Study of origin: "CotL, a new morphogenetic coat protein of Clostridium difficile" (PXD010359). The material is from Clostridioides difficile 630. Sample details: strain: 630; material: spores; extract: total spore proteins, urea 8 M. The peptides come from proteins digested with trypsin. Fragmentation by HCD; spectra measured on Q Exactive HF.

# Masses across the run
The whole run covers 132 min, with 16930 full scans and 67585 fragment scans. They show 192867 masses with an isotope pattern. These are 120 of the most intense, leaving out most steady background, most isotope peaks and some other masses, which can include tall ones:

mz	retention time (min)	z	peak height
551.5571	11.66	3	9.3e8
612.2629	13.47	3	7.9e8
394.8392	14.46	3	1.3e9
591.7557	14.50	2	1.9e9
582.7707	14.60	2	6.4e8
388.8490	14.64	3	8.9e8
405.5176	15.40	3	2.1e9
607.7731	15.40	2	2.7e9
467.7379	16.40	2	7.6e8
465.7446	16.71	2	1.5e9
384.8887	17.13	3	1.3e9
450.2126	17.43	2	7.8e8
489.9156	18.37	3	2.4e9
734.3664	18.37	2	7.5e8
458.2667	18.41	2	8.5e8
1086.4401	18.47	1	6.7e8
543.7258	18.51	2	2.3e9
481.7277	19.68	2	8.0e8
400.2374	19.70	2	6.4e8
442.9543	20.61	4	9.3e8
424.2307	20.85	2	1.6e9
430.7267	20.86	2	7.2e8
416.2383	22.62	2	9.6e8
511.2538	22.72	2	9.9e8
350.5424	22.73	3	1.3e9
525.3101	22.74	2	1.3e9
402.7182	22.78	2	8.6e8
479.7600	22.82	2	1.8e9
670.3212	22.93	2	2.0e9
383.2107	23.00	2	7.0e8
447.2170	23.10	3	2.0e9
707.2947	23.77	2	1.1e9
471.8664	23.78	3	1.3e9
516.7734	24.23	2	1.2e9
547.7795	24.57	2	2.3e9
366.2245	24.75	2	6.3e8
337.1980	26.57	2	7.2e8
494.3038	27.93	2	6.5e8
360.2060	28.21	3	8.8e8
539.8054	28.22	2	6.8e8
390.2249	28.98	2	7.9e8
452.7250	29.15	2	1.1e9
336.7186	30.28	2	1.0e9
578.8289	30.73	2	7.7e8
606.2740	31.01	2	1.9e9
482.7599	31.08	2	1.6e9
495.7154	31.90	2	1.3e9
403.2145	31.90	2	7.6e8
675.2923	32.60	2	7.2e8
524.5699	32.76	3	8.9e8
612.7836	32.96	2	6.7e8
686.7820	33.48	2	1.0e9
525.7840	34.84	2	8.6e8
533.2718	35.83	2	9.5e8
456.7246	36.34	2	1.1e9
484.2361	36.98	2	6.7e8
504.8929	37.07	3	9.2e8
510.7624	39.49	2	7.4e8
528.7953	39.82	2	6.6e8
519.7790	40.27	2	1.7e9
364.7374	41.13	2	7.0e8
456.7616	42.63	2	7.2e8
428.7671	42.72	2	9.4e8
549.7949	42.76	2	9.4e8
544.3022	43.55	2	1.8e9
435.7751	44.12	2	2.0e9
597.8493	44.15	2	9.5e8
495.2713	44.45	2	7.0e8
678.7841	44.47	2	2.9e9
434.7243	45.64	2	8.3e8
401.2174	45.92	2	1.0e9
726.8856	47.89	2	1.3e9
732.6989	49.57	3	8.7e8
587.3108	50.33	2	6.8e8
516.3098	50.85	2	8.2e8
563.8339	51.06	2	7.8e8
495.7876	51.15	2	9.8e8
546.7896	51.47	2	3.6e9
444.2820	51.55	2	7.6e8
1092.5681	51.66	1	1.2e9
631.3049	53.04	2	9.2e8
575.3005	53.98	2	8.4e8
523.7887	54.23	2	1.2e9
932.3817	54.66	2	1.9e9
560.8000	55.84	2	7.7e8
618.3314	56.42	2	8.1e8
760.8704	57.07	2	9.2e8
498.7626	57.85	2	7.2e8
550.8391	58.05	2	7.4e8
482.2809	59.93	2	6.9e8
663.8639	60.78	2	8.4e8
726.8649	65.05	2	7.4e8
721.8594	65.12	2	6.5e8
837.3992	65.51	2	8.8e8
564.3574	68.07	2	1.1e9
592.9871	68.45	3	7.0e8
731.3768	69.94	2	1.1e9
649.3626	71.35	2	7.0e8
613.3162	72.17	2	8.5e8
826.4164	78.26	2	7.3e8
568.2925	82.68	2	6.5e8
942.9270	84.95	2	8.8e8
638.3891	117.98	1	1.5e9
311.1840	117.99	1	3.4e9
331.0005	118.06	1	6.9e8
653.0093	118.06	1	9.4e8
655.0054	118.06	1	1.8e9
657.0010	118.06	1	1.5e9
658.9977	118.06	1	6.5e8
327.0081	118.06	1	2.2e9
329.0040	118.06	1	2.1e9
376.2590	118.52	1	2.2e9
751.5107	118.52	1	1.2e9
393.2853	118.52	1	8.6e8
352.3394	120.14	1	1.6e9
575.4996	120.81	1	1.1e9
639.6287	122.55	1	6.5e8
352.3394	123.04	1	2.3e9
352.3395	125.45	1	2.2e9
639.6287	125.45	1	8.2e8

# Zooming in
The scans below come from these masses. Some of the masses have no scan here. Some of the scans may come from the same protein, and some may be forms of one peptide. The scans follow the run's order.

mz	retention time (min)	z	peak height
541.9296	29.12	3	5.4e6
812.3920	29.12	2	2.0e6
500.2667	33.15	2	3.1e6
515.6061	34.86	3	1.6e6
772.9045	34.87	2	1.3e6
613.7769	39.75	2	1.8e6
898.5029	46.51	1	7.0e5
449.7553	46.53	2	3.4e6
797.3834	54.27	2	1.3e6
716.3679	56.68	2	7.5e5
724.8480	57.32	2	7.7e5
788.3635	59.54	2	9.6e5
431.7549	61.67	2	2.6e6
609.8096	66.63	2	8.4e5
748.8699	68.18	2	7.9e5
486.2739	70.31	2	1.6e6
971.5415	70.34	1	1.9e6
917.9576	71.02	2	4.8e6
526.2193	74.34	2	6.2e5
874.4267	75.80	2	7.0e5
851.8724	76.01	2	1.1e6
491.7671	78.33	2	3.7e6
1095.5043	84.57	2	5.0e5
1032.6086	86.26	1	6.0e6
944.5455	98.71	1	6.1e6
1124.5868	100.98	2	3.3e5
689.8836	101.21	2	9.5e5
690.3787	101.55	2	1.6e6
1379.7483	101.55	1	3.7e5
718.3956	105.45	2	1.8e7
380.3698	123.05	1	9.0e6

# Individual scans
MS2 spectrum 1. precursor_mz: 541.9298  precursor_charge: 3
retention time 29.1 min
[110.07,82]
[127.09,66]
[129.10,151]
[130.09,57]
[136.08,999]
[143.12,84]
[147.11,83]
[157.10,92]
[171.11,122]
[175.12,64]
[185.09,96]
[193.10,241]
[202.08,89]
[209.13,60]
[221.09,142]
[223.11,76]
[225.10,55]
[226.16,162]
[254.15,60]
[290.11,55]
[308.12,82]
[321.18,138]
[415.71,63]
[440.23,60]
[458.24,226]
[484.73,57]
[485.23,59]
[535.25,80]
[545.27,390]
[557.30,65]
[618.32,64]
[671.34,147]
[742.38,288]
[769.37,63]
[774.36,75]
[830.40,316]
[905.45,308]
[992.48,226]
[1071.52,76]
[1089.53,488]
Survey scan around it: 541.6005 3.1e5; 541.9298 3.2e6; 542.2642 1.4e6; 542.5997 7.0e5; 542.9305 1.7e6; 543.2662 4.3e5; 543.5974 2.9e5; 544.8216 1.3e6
Peak identities:
147.11: y1 +K
321.18: y3 +SS
458.24: y4 +H
557.30: y5 +V
671.34: y6 +N
742.38: y7 +A
905.45: y8 +Y
992.48: y9 +S
1089.53: y10 +P
545.27: y10^2+
485.23: y13^3+ +YSN
171.11: b2 +IG
535.25: b5 +YSN
129.10: y1-H2O
130.09: y1-NH3
440.23: y4-H2O
1071.52: y10-H2O
143.12: a2
157.10: int(PS-CO)
185.09: int(PS)
193.10: int(GY-CO)
202.08: int(SN)
221.09: int(GY)
225.10: int(HS)
290.11: int(GYS-H2O)
308.12: int(GYS)
110.07: immonium H
136.08: immonium Y
Candidates: {"IGYSNPSYANVHSSK": "confident, 99%"}
Source protein: ATLF-like domain-containing protein (CD630_15970, Q186F3)

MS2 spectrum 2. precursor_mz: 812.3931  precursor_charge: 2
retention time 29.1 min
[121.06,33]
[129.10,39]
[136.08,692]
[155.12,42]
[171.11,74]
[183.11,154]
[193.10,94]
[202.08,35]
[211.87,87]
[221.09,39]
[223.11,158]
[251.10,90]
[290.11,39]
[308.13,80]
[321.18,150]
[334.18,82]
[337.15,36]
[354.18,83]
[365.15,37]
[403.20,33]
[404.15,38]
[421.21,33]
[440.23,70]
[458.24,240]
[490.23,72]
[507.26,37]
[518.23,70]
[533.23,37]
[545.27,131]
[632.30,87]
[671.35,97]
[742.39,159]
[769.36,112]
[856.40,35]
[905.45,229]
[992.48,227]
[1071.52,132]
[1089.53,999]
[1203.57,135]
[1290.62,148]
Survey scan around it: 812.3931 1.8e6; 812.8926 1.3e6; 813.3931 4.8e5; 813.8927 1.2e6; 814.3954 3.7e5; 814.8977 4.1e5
The same neutral mass as scan 1, in a different charge state and at about the same time. The peaks in common include that scan's y3, y4, y6, y7, y8, y9, y10 and y10^2+.
Peak identities:
321.18: y3 +SSK
458.24: y4 +H
671.35: y6 +NV
742.39: y7 +A
905.45: y8 +Y
992.48: y9 +S
1089.53: y10 +P
545.27: y10^2+
1203.57: y11 +N
1290.62: y12 +S
171.11: b2 +IG
334.18: b3 +Y
421.21: b4 +S
632.30: b6 +NP
129.10: y1-H2O
440.23: y4-H2O
1071.52: y10-H2O
403.20: b4-H2O
518.23: b5-NH3
193.10: int(GY-CO)
202.08: int(SN)
221.09: int(GY)
223.11: int(YS-CO)
251.10: int(YS)
290.11: int(GYS-H2O)
308.13: int(GYS)
365.15: int(YSN)
533.23: int(PSYAN)
136.08: immonium Y
Candidates: {"IGYSNPSYANVHSSK": "confident, 99%"}
Source protein: ATLF-like domain-containing protein (CD630_15970, Q186F3)

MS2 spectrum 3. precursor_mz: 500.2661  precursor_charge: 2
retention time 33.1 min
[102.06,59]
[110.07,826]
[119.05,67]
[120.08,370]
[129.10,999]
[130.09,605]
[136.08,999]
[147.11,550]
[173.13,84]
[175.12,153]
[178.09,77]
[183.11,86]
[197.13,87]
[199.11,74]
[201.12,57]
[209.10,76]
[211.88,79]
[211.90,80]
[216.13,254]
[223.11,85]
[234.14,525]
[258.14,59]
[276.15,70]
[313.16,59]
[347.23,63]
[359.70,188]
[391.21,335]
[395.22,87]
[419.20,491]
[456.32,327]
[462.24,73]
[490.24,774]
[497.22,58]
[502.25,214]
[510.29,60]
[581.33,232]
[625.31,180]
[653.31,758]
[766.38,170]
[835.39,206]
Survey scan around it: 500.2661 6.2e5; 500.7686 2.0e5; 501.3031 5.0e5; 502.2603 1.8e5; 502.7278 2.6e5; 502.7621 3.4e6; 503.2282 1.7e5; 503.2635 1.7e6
Peak identities:
147.11: y1 +K
234.14: y2 +S
347.23: y3 +I
510.29: y4 +Y
581.33: y5 +A
359.70: y6^2+ +H
395.22: y7^2+ +A
419.20: b4
490.24: b5 +A
653.31: b6 +Y
766.38: b7 +I
129.10: y1-H2O
130.09: y1-NH3
216.13: y2-H2O
183.11: a2
391.21: a4
462.24: a5
625.31: a6
173.13: int(IS-CO)
201.12: int(IS)
209.10: int(AH)
110.07: immonium H
136.08: immonium Y
Candidates: {"(pyro)-QVAHAYISK": "confident, 99%"}
Source protein: ATLF-like domain-containing protein (CD630_15970, Q186F3)

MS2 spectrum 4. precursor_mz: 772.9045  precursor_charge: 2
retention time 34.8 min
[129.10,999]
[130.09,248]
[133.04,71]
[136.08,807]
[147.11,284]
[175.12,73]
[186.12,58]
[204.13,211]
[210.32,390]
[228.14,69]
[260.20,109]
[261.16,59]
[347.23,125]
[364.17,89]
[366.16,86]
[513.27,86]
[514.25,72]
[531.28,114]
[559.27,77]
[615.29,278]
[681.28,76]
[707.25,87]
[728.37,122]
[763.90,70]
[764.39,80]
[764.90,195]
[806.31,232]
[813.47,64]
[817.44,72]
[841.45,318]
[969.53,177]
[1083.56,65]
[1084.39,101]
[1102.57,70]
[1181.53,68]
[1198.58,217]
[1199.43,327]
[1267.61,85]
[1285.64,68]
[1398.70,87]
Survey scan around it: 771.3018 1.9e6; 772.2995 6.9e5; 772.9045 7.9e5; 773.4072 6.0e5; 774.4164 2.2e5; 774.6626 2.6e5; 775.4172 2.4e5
Peak identities:
147.11: y1 +K
260.20: y2 +L
347.23: y3 +S
817.44: y7
615.29: b5
728.37: b6 +L
841.45: b7 +L
969.53: b8 +Q
1083.56: b9 +N
1198.58: b10 +D
1398.70: b12 +SL
129.10: y1-H2O
130.09: y1-NH3
559.27: y5-NH3
1267.61: b11-H2O
763.90: precursor-H2O^2+
764.39: precursor-NH3^2+
Candidates: {"RNNTELLQNDSLK": "confident, 99%"}
Source protein: ATLF-like domain-containing protein (CD630_15970, Q186F3)

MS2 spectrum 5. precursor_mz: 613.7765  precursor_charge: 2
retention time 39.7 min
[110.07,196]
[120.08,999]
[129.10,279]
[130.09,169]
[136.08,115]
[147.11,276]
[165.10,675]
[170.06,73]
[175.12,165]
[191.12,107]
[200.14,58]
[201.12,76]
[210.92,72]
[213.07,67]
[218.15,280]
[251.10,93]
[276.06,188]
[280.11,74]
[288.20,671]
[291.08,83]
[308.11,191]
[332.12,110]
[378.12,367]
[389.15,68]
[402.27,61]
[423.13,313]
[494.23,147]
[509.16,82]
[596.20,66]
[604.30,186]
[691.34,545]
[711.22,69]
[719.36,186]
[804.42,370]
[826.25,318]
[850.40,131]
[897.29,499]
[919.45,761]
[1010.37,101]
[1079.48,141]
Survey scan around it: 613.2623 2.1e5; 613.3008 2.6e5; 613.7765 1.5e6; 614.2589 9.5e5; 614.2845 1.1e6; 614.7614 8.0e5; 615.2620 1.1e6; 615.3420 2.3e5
Peak identities:
175.12: y1 +R
288.20: y2 +I
604.30: y5 +NSD
691.34: y6 +S
804.42: y7 +L
919.45: y8 +D
1079.48: y9 +C(cam)
308.11: b2 +FC(cam)
423.13: b3 +D
280.11: a2
201.12: int(LS)
276.06: int(C(cam)D)
120.08: immonium F
Candidates: {"FC(cam)DLSNSDIR": "confident, 99%"}
Source protein: Non-specific serine/threonine protein kinase (CD630_29960, Q184I8)

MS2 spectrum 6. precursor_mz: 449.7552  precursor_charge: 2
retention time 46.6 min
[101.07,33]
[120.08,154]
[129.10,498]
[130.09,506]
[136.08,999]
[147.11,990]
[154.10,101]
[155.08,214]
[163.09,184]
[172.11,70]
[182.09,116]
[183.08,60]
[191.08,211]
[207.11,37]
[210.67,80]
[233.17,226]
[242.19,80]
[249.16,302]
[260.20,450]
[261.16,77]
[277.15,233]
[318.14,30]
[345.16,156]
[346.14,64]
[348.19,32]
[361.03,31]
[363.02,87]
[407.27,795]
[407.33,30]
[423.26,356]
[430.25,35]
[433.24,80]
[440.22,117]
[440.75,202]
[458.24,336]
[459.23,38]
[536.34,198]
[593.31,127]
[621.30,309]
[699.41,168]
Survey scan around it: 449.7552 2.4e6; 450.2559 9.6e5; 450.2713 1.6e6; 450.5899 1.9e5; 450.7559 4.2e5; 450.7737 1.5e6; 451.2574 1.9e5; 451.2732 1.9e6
Peak identities:
147.11: y1 +K
260.20: y2 +I
423.26: y3 +Y
536.34: y4 +L
699.41: y5 +Y
129.10: y1-H2O
130.09: y1-NH3
242.19: y2-H2O
182.09: b2-H2O
183.08: b2-NH3
345.16: b3-H2O
346.14: b3-NH3
458.24: b4-H2O
621.30: b5-H2O
101.07: a1
172.11: a2
440.75: precursor-H2O^2+
249.16: int(YL-CO)
277.15: int(YL)
348.19: int(AYL)
440.22: int(YLY)
136.08: immonium Y
Candidates: {"QAYLYIK": "confident, 99%"}
Source protein: ATLF-like domain-containing protein (CD630_15970, Q186F3)

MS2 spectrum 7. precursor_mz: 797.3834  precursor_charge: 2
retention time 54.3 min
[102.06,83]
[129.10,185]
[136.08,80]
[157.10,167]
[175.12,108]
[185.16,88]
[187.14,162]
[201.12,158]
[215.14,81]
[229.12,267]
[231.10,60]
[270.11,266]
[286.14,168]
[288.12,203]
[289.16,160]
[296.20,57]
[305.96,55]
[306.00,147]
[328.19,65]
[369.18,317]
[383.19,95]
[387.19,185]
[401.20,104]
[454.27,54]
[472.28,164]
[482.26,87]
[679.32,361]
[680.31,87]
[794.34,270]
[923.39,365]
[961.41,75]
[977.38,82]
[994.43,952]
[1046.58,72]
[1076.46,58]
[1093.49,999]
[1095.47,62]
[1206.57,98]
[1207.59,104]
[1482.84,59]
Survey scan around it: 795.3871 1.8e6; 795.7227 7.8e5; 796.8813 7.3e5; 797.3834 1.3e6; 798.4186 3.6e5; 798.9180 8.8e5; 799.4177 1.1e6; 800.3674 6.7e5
Peak identities:
175.12: y1 +R
289.16: y2 +N
679.32: y5 +FNE
794.34: y6 +D
923.39: y7 +E
994.43: y8 +A
1093.49: y9 +V
1206.57: y10 +I
157.10: b2 +VG
286.14: b3 +E
387.19: b4 +T
1076.46: y9-NH3
369.18: b4-H2O
482.26: b5-H2O
129.10: a2
187.14: int(TI-CO)
215.14: int(TI)
231.10: int(ET)
270.11: int(GET-H2O)
288.12: int(GET)
401.20: int(GETI)
102.06: immonium E
Candidates: {"VGETIVAEDFNENR picked at isotope +1": "confident, 99%"}
Source protein: Non-specific serine/threonine protein kinase (CD630_29960, Q184I8)

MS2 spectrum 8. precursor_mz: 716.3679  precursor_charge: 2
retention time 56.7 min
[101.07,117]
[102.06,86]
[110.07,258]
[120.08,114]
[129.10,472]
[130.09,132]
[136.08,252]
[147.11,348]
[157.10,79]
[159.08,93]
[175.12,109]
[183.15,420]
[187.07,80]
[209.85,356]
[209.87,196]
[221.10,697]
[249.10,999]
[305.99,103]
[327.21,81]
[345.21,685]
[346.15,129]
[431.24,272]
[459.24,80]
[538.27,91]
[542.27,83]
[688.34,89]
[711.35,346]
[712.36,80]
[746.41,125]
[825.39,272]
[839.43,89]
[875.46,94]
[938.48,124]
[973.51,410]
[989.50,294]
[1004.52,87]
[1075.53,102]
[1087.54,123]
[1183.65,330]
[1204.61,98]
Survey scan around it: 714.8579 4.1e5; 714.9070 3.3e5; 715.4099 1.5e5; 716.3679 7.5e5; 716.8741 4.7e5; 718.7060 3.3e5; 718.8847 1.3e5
Peak identities:
147.11: y1 +K
345.21: y3 +PT
973.51: y8
1183.65: y10 +PI
249.10: b2 +(pyro)-QH
346.15: b3 +P
459.24: b4 +I
688.34: b6 +TQ
1087.54: b9 +WNV
129.10: y1-H2O
130.09: y1-NH3
327.21: y3-H2O
542.27: b5-H2O
221.10: a2
431.24: a4
101.07: immonium Q
110.07: immonium H
Candidates: {"(pyro)-QHPITQWNVPTK": "fairly confident, 90%"}
Source protein: Hydrolase (CD630_20430, Q188B1)

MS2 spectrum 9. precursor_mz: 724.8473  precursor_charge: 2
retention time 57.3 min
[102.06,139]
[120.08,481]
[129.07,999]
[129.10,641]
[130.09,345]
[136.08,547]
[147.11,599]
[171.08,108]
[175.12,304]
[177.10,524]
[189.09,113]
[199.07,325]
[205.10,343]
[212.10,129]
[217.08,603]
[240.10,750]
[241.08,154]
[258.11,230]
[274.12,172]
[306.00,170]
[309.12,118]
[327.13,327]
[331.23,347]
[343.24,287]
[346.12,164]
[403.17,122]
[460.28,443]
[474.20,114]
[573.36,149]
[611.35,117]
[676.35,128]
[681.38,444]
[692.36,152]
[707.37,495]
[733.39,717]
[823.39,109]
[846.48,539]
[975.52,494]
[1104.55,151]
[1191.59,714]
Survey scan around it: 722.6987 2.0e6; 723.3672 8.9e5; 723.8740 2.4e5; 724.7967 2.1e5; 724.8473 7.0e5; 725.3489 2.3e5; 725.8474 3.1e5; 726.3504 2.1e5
Peak identities:
147.11: y1 +K
331.23: y3 +AI
460.28: y4 +E
573.36: y5 +I
733.39: y6 +C(cam)
846.48: y7 +L
975.52: y8 +E
1104.55: y9 +E
1191.59: y10 +S
258.11: b2 +EQ
129.10: y1-H2O
130.09: y1-NH3
240.10: b2-H2O
241.08: b2-NH3
327.13: b3-H2O
102.06: a1
189.09: int(SE-CO)
199.07: int(SE-H2O)
217.08: int(SE)
274.12: int(LC(cam))
346.12: int(SEE)
403.17: int(ELC(cam))
Candidates: {"EQSEELC(cam)IEAIK": "confident, 99%"}
Source protein: DUF4116 domain-containing protein (CD630_01480, Q18CN7)

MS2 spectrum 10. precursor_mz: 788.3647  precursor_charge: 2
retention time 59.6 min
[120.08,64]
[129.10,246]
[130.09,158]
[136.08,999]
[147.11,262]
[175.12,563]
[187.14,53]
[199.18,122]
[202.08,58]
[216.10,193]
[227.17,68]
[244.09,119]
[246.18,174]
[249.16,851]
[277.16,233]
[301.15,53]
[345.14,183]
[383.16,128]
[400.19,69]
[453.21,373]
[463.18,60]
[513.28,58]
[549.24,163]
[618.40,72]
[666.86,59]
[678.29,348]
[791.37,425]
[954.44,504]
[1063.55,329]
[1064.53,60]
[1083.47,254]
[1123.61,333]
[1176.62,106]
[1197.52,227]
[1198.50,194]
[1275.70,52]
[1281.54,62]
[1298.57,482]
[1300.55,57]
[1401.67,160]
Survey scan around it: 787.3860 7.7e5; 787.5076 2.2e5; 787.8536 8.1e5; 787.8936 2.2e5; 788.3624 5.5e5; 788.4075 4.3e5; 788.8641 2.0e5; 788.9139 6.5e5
Peak identities:
175.12: y1 +R
549.24: y4 +NME
678.29: y5 +E
791.37: y6 +I
954.44: y7 +Y
1083.47: y8 +E
1197.52: y9 +N
1298.57: y10 +T
277.16: b2 +YI
1281.54: y10-NH3
249.16: a2
216.10: int(TN)
244.09: int(NE)
136.08: immonium Y
Candidates: {"YITNEYIENMER picked at isotope +1": "confident, 99%"}
Source protein: DUF4116 domain-containing protein (CD630_01480, Q18CN7)

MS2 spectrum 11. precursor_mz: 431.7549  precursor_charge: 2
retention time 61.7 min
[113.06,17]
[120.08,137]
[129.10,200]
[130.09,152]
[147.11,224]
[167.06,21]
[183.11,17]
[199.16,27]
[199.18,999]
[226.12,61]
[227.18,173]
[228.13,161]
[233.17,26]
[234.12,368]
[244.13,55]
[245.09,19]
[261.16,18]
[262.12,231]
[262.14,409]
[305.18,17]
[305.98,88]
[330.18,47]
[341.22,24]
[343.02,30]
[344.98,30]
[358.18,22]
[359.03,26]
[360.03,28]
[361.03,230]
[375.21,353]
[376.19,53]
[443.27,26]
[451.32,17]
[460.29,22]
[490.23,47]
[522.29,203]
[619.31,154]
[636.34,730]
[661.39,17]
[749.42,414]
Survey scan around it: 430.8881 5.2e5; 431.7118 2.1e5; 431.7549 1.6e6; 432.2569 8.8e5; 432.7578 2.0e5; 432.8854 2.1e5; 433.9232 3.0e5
Peak identities:
147.11: y1 +K
262.14: y2 +D
522.29: y4 +FI
636.34: y5 +N
749.42: y6 +L
227.18: b2 +LL
341.22: b3 +N
129.10: y1-H2O
130.09: y1-NH3
244.13: y2-H2O
619.31: y5-NH3
199.18: a2
228.13: int(LN)
233.17: int(FI-CO)
234.12: int(NF-CO)
261.16: int(FI)
262.12: int(NF)
375.21: int(LNF)
376.19: int(FID)
490.23: int(NFID)
120.08: immonium F
Candidates: {"LLNFIDK": "confident, 98%"}
Source protein: Glycosyl transferase (CD630_12180, Q18B80)

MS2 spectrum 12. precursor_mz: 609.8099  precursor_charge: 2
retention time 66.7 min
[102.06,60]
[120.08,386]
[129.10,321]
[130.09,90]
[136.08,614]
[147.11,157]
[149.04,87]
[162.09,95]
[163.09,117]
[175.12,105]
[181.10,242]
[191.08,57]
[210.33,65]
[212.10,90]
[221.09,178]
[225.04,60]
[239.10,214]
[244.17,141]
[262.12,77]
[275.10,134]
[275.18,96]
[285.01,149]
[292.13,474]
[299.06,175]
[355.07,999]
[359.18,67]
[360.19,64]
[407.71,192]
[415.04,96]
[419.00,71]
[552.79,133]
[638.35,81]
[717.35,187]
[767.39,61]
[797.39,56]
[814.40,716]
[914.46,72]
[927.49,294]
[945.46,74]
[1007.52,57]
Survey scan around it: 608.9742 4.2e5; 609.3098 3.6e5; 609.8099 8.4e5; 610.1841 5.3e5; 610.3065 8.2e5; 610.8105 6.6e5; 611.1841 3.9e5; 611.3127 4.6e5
Peak identities:
175.12: y1 +R
717.35: y5
359.18: y5^2+
814.40: y6 +P
407.71: y6^2+
927.49: y7 +L
292.13: b2 +YQ
797.39: y6-NH3
275.10: b2-NH3
136.08: immonium Y
Candidates: {"YQLPPC(cam)WVR": "leaning, 75%"}
Source protein: ATLF-like domain-containing protein (CD630_15970, Q186F3), if the peptide is right

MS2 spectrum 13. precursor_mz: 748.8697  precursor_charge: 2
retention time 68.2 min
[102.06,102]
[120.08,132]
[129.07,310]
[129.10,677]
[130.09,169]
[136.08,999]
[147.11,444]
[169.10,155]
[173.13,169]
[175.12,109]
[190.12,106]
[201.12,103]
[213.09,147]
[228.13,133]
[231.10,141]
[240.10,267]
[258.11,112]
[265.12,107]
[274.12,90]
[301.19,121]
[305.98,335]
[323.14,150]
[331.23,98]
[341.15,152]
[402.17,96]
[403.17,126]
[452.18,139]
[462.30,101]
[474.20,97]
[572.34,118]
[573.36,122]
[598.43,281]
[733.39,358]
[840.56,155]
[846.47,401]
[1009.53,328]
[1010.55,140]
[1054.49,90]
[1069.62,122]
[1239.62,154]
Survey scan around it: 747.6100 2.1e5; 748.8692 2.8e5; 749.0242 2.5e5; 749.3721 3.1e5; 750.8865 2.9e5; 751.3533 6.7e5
Peak identities:
147.11: y1 +K
331.23: y3 +AI
573.36: y5 +LE
733.39: y6 +C(cam)
846.47: y7 +L
1009.53: y8 +Y
1239.62: y10 +TE
258.11: b2 +EQ
129.10: y1-H2O
130.09: y1-NH3
240.10: b2-H2O
341.15: b3-H2O
102.06: a1
213.09: int(TE-H2O)
231.10: int(TE)
274.12: int(LC(cam))
403.17: int(C(cam)LE)
474.20: int(C(cam)LEA)
136.08: immonium Y
Candidates: {"EQTEYLC(cam)LEAIK": "tentative, 50%", "EQTEYIC(cam)LEAIK": "tentative, 50%"}
These differ only by I and L, which have the same mass.
Source protein: DUF4116 domain-containing protein (CD630_01480, Q18CN7)

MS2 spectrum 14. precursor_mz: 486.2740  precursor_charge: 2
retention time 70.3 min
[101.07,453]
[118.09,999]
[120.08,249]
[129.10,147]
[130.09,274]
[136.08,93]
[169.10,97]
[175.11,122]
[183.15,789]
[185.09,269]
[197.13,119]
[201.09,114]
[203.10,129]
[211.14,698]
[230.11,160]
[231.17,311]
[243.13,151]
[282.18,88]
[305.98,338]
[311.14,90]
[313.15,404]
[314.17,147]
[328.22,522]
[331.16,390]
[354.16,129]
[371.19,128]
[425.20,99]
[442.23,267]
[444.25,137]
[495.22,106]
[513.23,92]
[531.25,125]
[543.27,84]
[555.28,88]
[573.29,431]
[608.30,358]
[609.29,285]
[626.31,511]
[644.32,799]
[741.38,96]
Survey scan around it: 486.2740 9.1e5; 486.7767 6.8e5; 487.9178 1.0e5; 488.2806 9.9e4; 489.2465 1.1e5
Peak identities:
118.09: y1 +V
231.17: y2 +L
328.22: y3 +P
203.10: b2 +TT
331.16: b3 +Q
444.25: b4 +I
573.29: b5 +E
644.32: b6 +A
741.38: b7 +P
185.09: b2-H2O
313.15: b3-H2O
555.28: b5-H2O
626.31: b6-H2O
175.11: a2
169.10: int(AP)
183.15: int(PL-CO)
201.09: int(EA)
211.14: int(PL)
230.11: int(TQ)
243.13: int(IE)
282.18: int(APL)
314.17: int(IEA)
371.19: int(QIE)
442.23: int(QIEA)
101.07: immonium Q
Candidates: {"TTQIEAPLV": "confident, 99%"}
Source protein: YmaF family (BN1095_1300077, A0A031WGR9)

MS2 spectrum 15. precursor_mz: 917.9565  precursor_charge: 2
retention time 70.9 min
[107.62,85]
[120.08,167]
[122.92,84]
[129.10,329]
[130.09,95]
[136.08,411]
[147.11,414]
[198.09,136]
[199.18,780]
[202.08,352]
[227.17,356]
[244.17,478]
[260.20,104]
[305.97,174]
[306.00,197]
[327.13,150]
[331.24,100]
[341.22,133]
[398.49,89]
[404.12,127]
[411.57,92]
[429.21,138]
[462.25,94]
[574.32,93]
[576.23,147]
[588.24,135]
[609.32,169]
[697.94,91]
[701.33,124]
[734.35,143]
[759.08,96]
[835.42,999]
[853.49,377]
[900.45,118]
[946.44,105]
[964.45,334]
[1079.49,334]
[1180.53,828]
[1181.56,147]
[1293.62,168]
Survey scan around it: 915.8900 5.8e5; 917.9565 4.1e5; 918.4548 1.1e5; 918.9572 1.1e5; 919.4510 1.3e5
Peak identities:
147.11: y1 +K
260.20: y2 +L
462.25: y4 +SD
609.32: y5 +F
835.42: y7 +PE
964.45: y8 +E
1079.49: y9 +D
1180.53: y10 +T
1293.62: y11 +L
227.17: b2 +LI
341.22: b3 +N
129.10: y1-H2O
130.09: y1-NH3
946.44: y8-H2O
199.18: a2
202.08: int(NS)
429.21: int(INSN)
576.23: int(PEFSD)
120.08: immonium F
Candidates: {"LINSNLTDEPEFSDLK": "confident, 99%"}
Source protein: ATLF-like domain-containing protein (CD630_15970, Q186F3)

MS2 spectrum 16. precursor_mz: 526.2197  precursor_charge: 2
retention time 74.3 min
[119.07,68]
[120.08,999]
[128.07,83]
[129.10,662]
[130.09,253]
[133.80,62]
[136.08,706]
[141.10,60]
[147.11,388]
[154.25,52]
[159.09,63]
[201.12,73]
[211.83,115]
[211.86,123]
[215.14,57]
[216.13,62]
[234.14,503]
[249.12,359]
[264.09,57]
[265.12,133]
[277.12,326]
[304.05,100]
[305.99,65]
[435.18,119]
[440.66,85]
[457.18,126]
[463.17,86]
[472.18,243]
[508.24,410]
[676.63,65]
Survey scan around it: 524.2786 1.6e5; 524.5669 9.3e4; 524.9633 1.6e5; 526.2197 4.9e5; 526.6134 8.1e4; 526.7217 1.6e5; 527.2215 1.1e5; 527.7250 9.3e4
Peak identities: nothing assigned
Candidates: no reliable match

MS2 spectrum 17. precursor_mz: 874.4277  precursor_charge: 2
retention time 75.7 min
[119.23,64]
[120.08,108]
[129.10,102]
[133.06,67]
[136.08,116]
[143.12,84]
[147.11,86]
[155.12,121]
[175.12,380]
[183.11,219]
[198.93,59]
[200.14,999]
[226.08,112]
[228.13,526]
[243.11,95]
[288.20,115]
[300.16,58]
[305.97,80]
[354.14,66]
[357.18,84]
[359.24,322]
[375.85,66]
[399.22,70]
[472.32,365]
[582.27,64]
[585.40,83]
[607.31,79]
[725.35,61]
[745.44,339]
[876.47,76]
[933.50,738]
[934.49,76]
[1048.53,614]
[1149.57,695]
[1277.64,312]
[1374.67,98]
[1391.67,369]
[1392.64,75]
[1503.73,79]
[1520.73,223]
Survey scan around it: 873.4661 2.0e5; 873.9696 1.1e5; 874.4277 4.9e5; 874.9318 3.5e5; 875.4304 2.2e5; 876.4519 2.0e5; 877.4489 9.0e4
Peak identities:
175.12: y1 +R
288.20: y2 +I
359.24: y3 +A
472.32: y4 +L
585.40: y5 +I
745.44: y6 +C(cam)
876.47: y7 +M
933.50: y8 +G
1048.53: y9 +D
1149.57: y10 +T
1277.64: y11 +Q
1391.67: y12 +N
1520.73: y13 +E
228.13: b2 +NI
357.18: b3 +E
1374.67: y12-NH3
200.14: a2
243.11: int(NQ)
Candidates: {"NIENQTDGMC(cam)ILAIR": "confident, 99%"}
Source protein: DUF4116 domain-containing protein (CD630_01480, Q18CN7)

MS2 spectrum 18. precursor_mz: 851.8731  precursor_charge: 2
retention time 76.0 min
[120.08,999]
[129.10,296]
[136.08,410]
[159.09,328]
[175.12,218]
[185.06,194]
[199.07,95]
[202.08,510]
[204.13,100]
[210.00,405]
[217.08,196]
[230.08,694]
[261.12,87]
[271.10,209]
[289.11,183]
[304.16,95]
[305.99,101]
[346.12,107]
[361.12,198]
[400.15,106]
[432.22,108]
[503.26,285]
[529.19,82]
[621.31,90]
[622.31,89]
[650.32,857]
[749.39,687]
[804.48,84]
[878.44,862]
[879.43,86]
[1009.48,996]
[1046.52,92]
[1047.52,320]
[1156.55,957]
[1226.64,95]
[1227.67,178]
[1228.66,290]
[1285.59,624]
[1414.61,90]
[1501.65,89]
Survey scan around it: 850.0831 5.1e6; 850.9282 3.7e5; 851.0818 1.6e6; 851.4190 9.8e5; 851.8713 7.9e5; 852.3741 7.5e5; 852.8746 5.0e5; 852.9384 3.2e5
Peak identities:
175.12: y1 +R
304.16: y2 +E
432.22: y3 +Q
503.26: y4 +A
650.32: y5 +F
749.39: y6 +V
878.44: y7 +E
1009.48: y8 +M
1156.55: y9 +F
1285.59: y10 +E
1501.65: y12 +SE
202.08: b2 +SN
289.11: b3 +S
185.06: b2-NH3
271.10: b3-H2O
400.15: b4-H2O
529.19: b5-H2O
261.12: a3
199.07: int(SE-H2O)
217.08: int(SE)
346.12: int(SEE)
120.08: immonium F
Candidates: {"SNSEEFMEVFAQER": "confident, 99%"}
Source protein: ATLF-like domain-containing protein (CD630_15970, Q186F3)

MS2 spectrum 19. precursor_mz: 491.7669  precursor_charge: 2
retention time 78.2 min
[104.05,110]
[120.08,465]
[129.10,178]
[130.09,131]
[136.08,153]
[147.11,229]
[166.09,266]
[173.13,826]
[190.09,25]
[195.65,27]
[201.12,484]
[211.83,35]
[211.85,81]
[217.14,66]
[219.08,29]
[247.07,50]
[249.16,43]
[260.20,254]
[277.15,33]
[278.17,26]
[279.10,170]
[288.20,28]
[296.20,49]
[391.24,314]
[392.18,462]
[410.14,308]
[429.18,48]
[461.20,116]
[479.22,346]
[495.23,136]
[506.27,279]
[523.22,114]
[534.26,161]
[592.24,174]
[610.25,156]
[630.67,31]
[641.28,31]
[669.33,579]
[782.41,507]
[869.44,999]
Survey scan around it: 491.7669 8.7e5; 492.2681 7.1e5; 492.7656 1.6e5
Peak identities:
147.11: y1 +K
260.20: y2 +I
391.24: y3 +M
506.27: y4 +D
669.33: y5 +Y
782.41: y6 +I
869.44: y7 +S
201.12: b2 +IS
129.10: y1-H2O
130.09: y1-NH3
296.20: b3-H2O
173.13: a2
219.08: int(DM-CO)
247.07: int(DM)
249.16: int(IY-CO)
277.15: int(IY)
279.10: int(YD)
392.18: int(IYD)
410.14: int(YDM)
479.22: int(SIYD)
523.22: int(IYDM)
104.05: immonium M
136.08: immonium Y
Candidates: {"ISIYDMIK": "confident, 99%"}
Source protein: ATLF-like domain-containing protein (CD630_15970, Q186F3)

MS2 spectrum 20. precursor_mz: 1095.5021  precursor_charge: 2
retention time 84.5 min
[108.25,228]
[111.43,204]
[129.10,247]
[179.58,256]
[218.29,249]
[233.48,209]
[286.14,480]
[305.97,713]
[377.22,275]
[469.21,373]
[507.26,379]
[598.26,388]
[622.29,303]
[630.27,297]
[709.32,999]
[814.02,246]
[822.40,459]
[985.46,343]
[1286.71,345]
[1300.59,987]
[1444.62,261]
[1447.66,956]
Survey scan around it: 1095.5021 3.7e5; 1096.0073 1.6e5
Peak identities:
507.26: y4
622.29: y5 +D
709.32: y6 +S
822.40: y7 +L
985.46: y8 +Y
1300.59: y11 +NNS
1447.66: y12 +F
630.27: b6
129.10: y1-H2O
Candidates: {"ADLENSIFNNSYLSDC(cam)SLK": "fairly confident, 90%"}
Source protein: Non-specific serine/threonine protein kinase (CD630_29960, Q184I8)

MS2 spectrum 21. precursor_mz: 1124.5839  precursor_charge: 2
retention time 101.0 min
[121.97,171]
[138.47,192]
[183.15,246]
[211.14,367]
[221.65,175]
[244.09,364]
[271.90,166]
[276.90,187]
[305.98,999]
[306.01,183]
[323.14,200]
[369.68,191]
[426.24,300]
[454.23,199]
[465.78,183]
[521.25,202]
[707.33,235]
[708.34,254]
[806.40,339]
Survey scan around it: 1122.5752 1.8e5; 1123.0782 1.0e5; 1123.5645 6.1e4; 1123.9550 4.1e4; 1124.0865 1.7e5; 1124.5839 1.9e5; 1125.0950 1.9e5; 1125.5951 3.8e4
Peak identities:
521.25: y5
707.33: y6 +W
806.40: y7 +V
244.09: b2 +EN
454.23: b4 +PL
323.14: b3-H2O
426.24: a4
708.34: y6 isotope
Candidates: {"ENPLINFNSLSLVVWSGETK picked at isotope +1": "leaning, 70%", "ENPLIN(deam)FNSLSLVVWSGETK": "doubtful, 10%", "ENPLINFN(deam)SLSLVVWSGETK": "doubtful, 10%"}
The extra dalton could be deamidation or an isotope peak.
Source protein: ATLF-like domain-containing protein (CD630_15970, Q186F3)

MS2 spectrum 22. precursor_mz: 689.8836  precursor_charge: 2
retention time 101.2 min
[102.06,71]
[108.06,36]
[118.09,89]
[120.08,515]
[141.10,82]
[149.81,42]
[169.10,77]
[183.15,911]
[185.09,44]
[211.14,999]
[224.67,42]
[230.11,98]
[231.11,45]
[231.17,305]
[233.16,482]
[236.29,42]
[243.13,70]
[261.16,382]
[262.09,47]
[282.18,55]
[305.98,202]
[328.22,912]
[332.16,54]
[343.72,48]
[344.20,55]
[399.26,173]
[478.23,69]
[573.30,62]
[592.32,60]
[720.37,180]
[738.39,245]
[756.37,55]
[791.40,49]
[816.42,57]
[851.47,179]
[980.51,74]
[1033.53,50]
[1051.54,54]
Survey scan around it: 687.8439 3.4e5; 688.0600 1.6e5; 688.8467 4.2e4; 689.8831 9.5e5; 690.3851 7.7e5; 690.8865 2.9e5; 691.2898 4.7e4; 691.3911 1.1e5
Compared with scan 14, the neutral mass is about 407.22 Da heavier. Recurring here: that scan's y1, y2 and y3. Shifted by that mass: that scan's b3 to 738.39 (b6 here), b4 to 851.47 (b7 here), b5 to 980.51 (b8 here), b6 to 1051.54 (b9 here).
Peak identities:
118.09: y1 +V
231.17: y2 +L
328.22: y3 +P
399.26: y4 +A
261.16: b2 +FL
738.39: b6
851.47: b7 +I
980.51: b8 +E
1051.54: b9 +A
592.32: b5-H2O
720.37: b6-H2O
1033.53: b9-H2O
233.16: a2
141.10: int(AP-CO)
169.10: int(AP)
183.15: int(PL-CO)
211.14: int(PL)
230.11: int(TQ)
243.13: int(IE)
282.18: int(APL)
102.06: immonium E
120.08: immonium F
Candidates: {"FLFTTQIEAPLV": "confident, 99%"}
Source protein: YmaF family (BN1095_1300077, A0A031WGR9)

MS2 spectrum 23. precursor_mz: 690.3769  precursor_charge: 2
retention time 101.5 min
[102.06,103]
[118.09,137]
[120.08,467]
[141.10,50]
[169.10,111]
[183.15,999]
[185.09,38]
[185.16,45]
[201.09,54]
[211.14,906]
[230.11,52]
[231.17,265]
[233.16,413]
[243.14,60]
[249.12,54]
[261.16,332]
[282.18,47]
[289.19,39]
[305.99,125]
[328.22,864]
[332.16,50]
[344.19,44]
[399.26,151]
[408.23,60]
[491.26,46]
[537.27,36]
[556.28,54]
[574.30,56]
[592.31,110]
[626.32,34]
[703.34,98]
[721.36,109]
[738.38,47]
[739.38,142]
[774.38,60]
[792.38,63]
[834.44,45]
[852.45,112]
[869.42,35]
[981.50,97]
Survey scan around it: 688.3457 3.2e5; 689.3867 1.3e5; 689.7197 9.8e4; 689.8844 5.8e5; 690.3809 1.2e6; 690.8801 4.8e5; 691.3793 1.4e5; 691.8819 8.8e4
Relative to scan 22, this peptide measures about 0.99 Da heavier. Recurring here: scan 22's b2, y1, y2, y3 and y4. Moved by the same mass: scan 22's b6 to 739.38, b7 to 852.45, b8 to 981.50.
Peak identities:
118.09: y1 +V
231.17: y2 +L
328.22: y3 +P
399.26: y4 +A
261.16: b2 +FL
408.23: b3 +F
739.38: b6 +TTQ(deam)
852.45: b7 +I
981.50: b8 +E
491.26: b4-H2O
592.31: b5-H2O
721.36: b6-H2O
834.44: b7-H2O
233.16: a2
141.10: int(AP-CO)
169.10: int(AP)
183.15: int(PL-CO)
201.09: int(EA)
211.14: int(PL)
243.14: int(Q(deam)I)
249.12: int(FT)
282.18: int(APL)
102.06: immonium E
120.08: immonium F
Candidates: {"FLFTTQ(deam)IEAPLV": "confident, 98%"}
Source protein: YmaF family (BN1095_1300077, A0A031WGR9)

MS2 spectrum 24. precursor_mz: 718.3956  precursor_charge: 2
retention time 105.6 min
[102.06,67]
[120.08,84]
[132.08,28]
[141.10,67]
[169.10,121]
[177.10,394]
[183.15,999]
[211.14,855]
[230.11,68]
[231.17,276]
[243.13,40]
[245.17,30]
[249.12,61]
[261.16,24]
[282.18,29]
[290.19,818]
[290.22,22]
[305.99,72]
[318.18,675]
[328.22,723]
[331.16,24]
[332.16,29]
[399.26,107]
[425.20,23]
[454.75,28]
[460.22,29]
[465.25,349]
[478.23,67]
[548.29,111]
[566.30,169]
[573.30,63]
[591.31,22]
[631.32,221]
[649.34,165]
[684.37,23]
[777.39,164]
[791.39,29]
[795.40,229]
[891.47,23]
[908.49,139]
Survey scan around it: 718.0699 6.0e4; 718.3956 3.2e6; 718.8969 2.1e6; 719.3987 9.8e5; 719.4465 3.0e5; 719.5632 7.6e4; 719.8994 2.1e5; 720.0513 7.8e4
Relative to scan 22, this peptide measures about 57.02 Da heavier. Shared peaks include that scan's y2, y3 and y4. Moved by the same mass: scan 22's b2 to 318.18, b6 to 795.40, b7 to 908.49.
Peak identities:
231.17: y2 +LV
328.22: y3 +P
399.26: y4 +A
318.18: b2 +(cam)-FL
465.25: b3 +F
566.30: b4 +T
795.40: b6 +TQ
908.49: b7 +I
548.29: b4-H2O
649.34: b5-H2O
777.39: b6-H2O
891.47: b7-NH3
177.10: a1
290.19: a2
141.10: int(AP-CO)
169.10: int(AP)
183.15: int(PL-CO)
211.14: int(PL)
230.11: int(TQ)
243.13: int(IE)
249.12: int(FT)
282.18: int(APL)
331.16: int(TTQ)
478.23: int(FTTQ)
102.06: immonium E
120.08: immonium F
Candidates: {"(cam)-FLFTTQIEAPLV": "leaning, 75%"}
Source protein: YmaF family (BN1095_1300077, A0A031WGR9), if the peptide is right

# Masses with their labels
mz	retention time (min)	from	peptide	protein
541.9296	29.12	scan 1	IGYSNPSYANVHSSK	ATLF-like domain-containing protein (Q186F3)
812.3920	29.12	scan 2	IGYSNPSYANVHSSK	ATLF-like domain-containing protein (Q186F3)
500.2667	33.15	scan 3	(pyro)-QVAHAYISK	ATLF-like domain-containing protein (Q186F3)
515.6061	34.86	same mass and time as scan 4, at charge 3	RNNTELLQNDSLK	ATLF-like domain-containing protein (Q186F3)
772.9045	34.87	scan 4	RNNTELLQNDSLK	ATLF-like domain-containing protein (Q186F3)
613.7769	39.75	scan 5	FC(cam)DLSNSDIR	Non-specific serine/threonine protein kinase (Q184I8)
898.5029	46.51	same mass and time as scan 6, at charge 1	QAYLYIK	ATLF-like domain-containing protein (Q186F3)
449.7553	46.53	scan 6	QAYLYIK	ATLF-like domain-containing protein (Q186F3)
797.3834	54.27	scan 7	VGETIVAEDFNENR picked at isotope +1	Non-specific serine/threonine protein kinase (Q184I8)
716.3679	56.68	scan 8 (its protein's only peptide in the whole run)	(pyro)-QHPITQWNVPTK	Hydrolase (Q188B1) (rests on one peptide)
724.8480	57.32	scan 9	EQSEELC(cam)IEAIK	DUF4116 domain-containing protein (Q18CN7)
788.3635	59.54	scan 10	YITNEYIENMER picked at isotope +1	DUF4116 domain-containing protein (Q18CN7)
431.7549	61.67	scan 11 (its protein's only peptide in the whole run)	LLNFIDK	Glycosyl transferase (Q18B80) (rests on one peptide)
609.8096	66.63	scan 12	YQLPPC(cam)WVR (uncertain)	ATLF-like domain-containing protein (Q186F3), if the peptide is right
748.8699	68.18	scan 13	EQTEYLC(cam)LEAIK (I or L uncertain)	DUF4116 domain-containing protein (Q18CN7)
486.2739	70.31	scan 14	TTQIEAPLV	YmaF family (A0A031WGR9)
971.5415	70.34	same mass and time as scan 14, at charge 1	TTQIEAPLV	YmaF family (A0A031WGR9)
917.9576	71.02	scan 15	LINSNLTDEPEFSDLK	ATLF-like domain-containing protein (Q186F3)
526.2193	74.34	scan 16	not assigned	-
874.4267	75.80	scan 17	NIENQTDGMC(cam)ILAIR	DUF4116 domain-containing protein (Q18CN7)
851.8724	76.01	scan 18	SNSEEFMEVFAQER	ATLF-like domain-containing protein (Q186F3)
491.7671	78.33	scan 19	ISIYDMIK	ATLF-like domain-containing protein (Q186F3)
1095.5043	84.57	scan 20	ADLENSIFNNSYLSDC(cam)SLK	Non-specific serine/threonine protein kinase (Q184I8)
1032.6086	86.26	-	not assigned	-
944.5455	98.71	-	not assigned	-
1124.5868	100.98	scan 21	ENPLINFNSLSLVVWSGETK picked at isotope +1 (uncertain)	ATLF-like domain-containing protein (Q186F3)
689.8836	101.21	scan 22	FLFTTQIEAPLV	YmaF family (A0A031WGR9)
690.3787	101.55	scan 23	FLFTTQ(deam)IEAPLV	YmaF family (A0A031WGR9)
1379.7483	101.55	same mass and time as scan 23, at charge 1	FLFTTQ(deam)IEAPLV	YmaF family (A0A031WGR9)
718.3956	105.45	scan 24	(cam)-FLFTTQIEAPLV (uncertain)	YmaF family (A0A031WGR9), if the peptide is right
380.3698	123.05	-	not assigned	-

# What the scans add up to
- Scans 1, 2, 3, 4, 6, 15, 18, 19 and 21: 8 peptides of ATLF-like domain-containing protein (CD630_15970, Q186F3). These scans cover residues 12-24, 69-76, 118-124, 152-171, 267-282, 312-326, 346-359 and 367-375 of its 416 residues. Scan 12 may belong here too.
- Scans 5, 7 and 20: 3 peptides of Non-specific serine/threonine protein kinase (CD630_29960, Q184I8). These scans cover residues 64-82, 98-107 and 207-220 of its 241 residues.
- Scans 9, 10, 13 and 17: 4 peptides of DUF4116 domain-containing protein (CD630_01480, Q18CN7). These scans cover residues 41-52, 62-76, 109-120 and 180-191 of its 346 residues.
- Scans 14, 22 and 23: 2 peptides of YmaF family (BN1095_1300077, A0A031WGR9). These scans cover residues 123-134 of its 134 residues. Scan 24 may belong here too.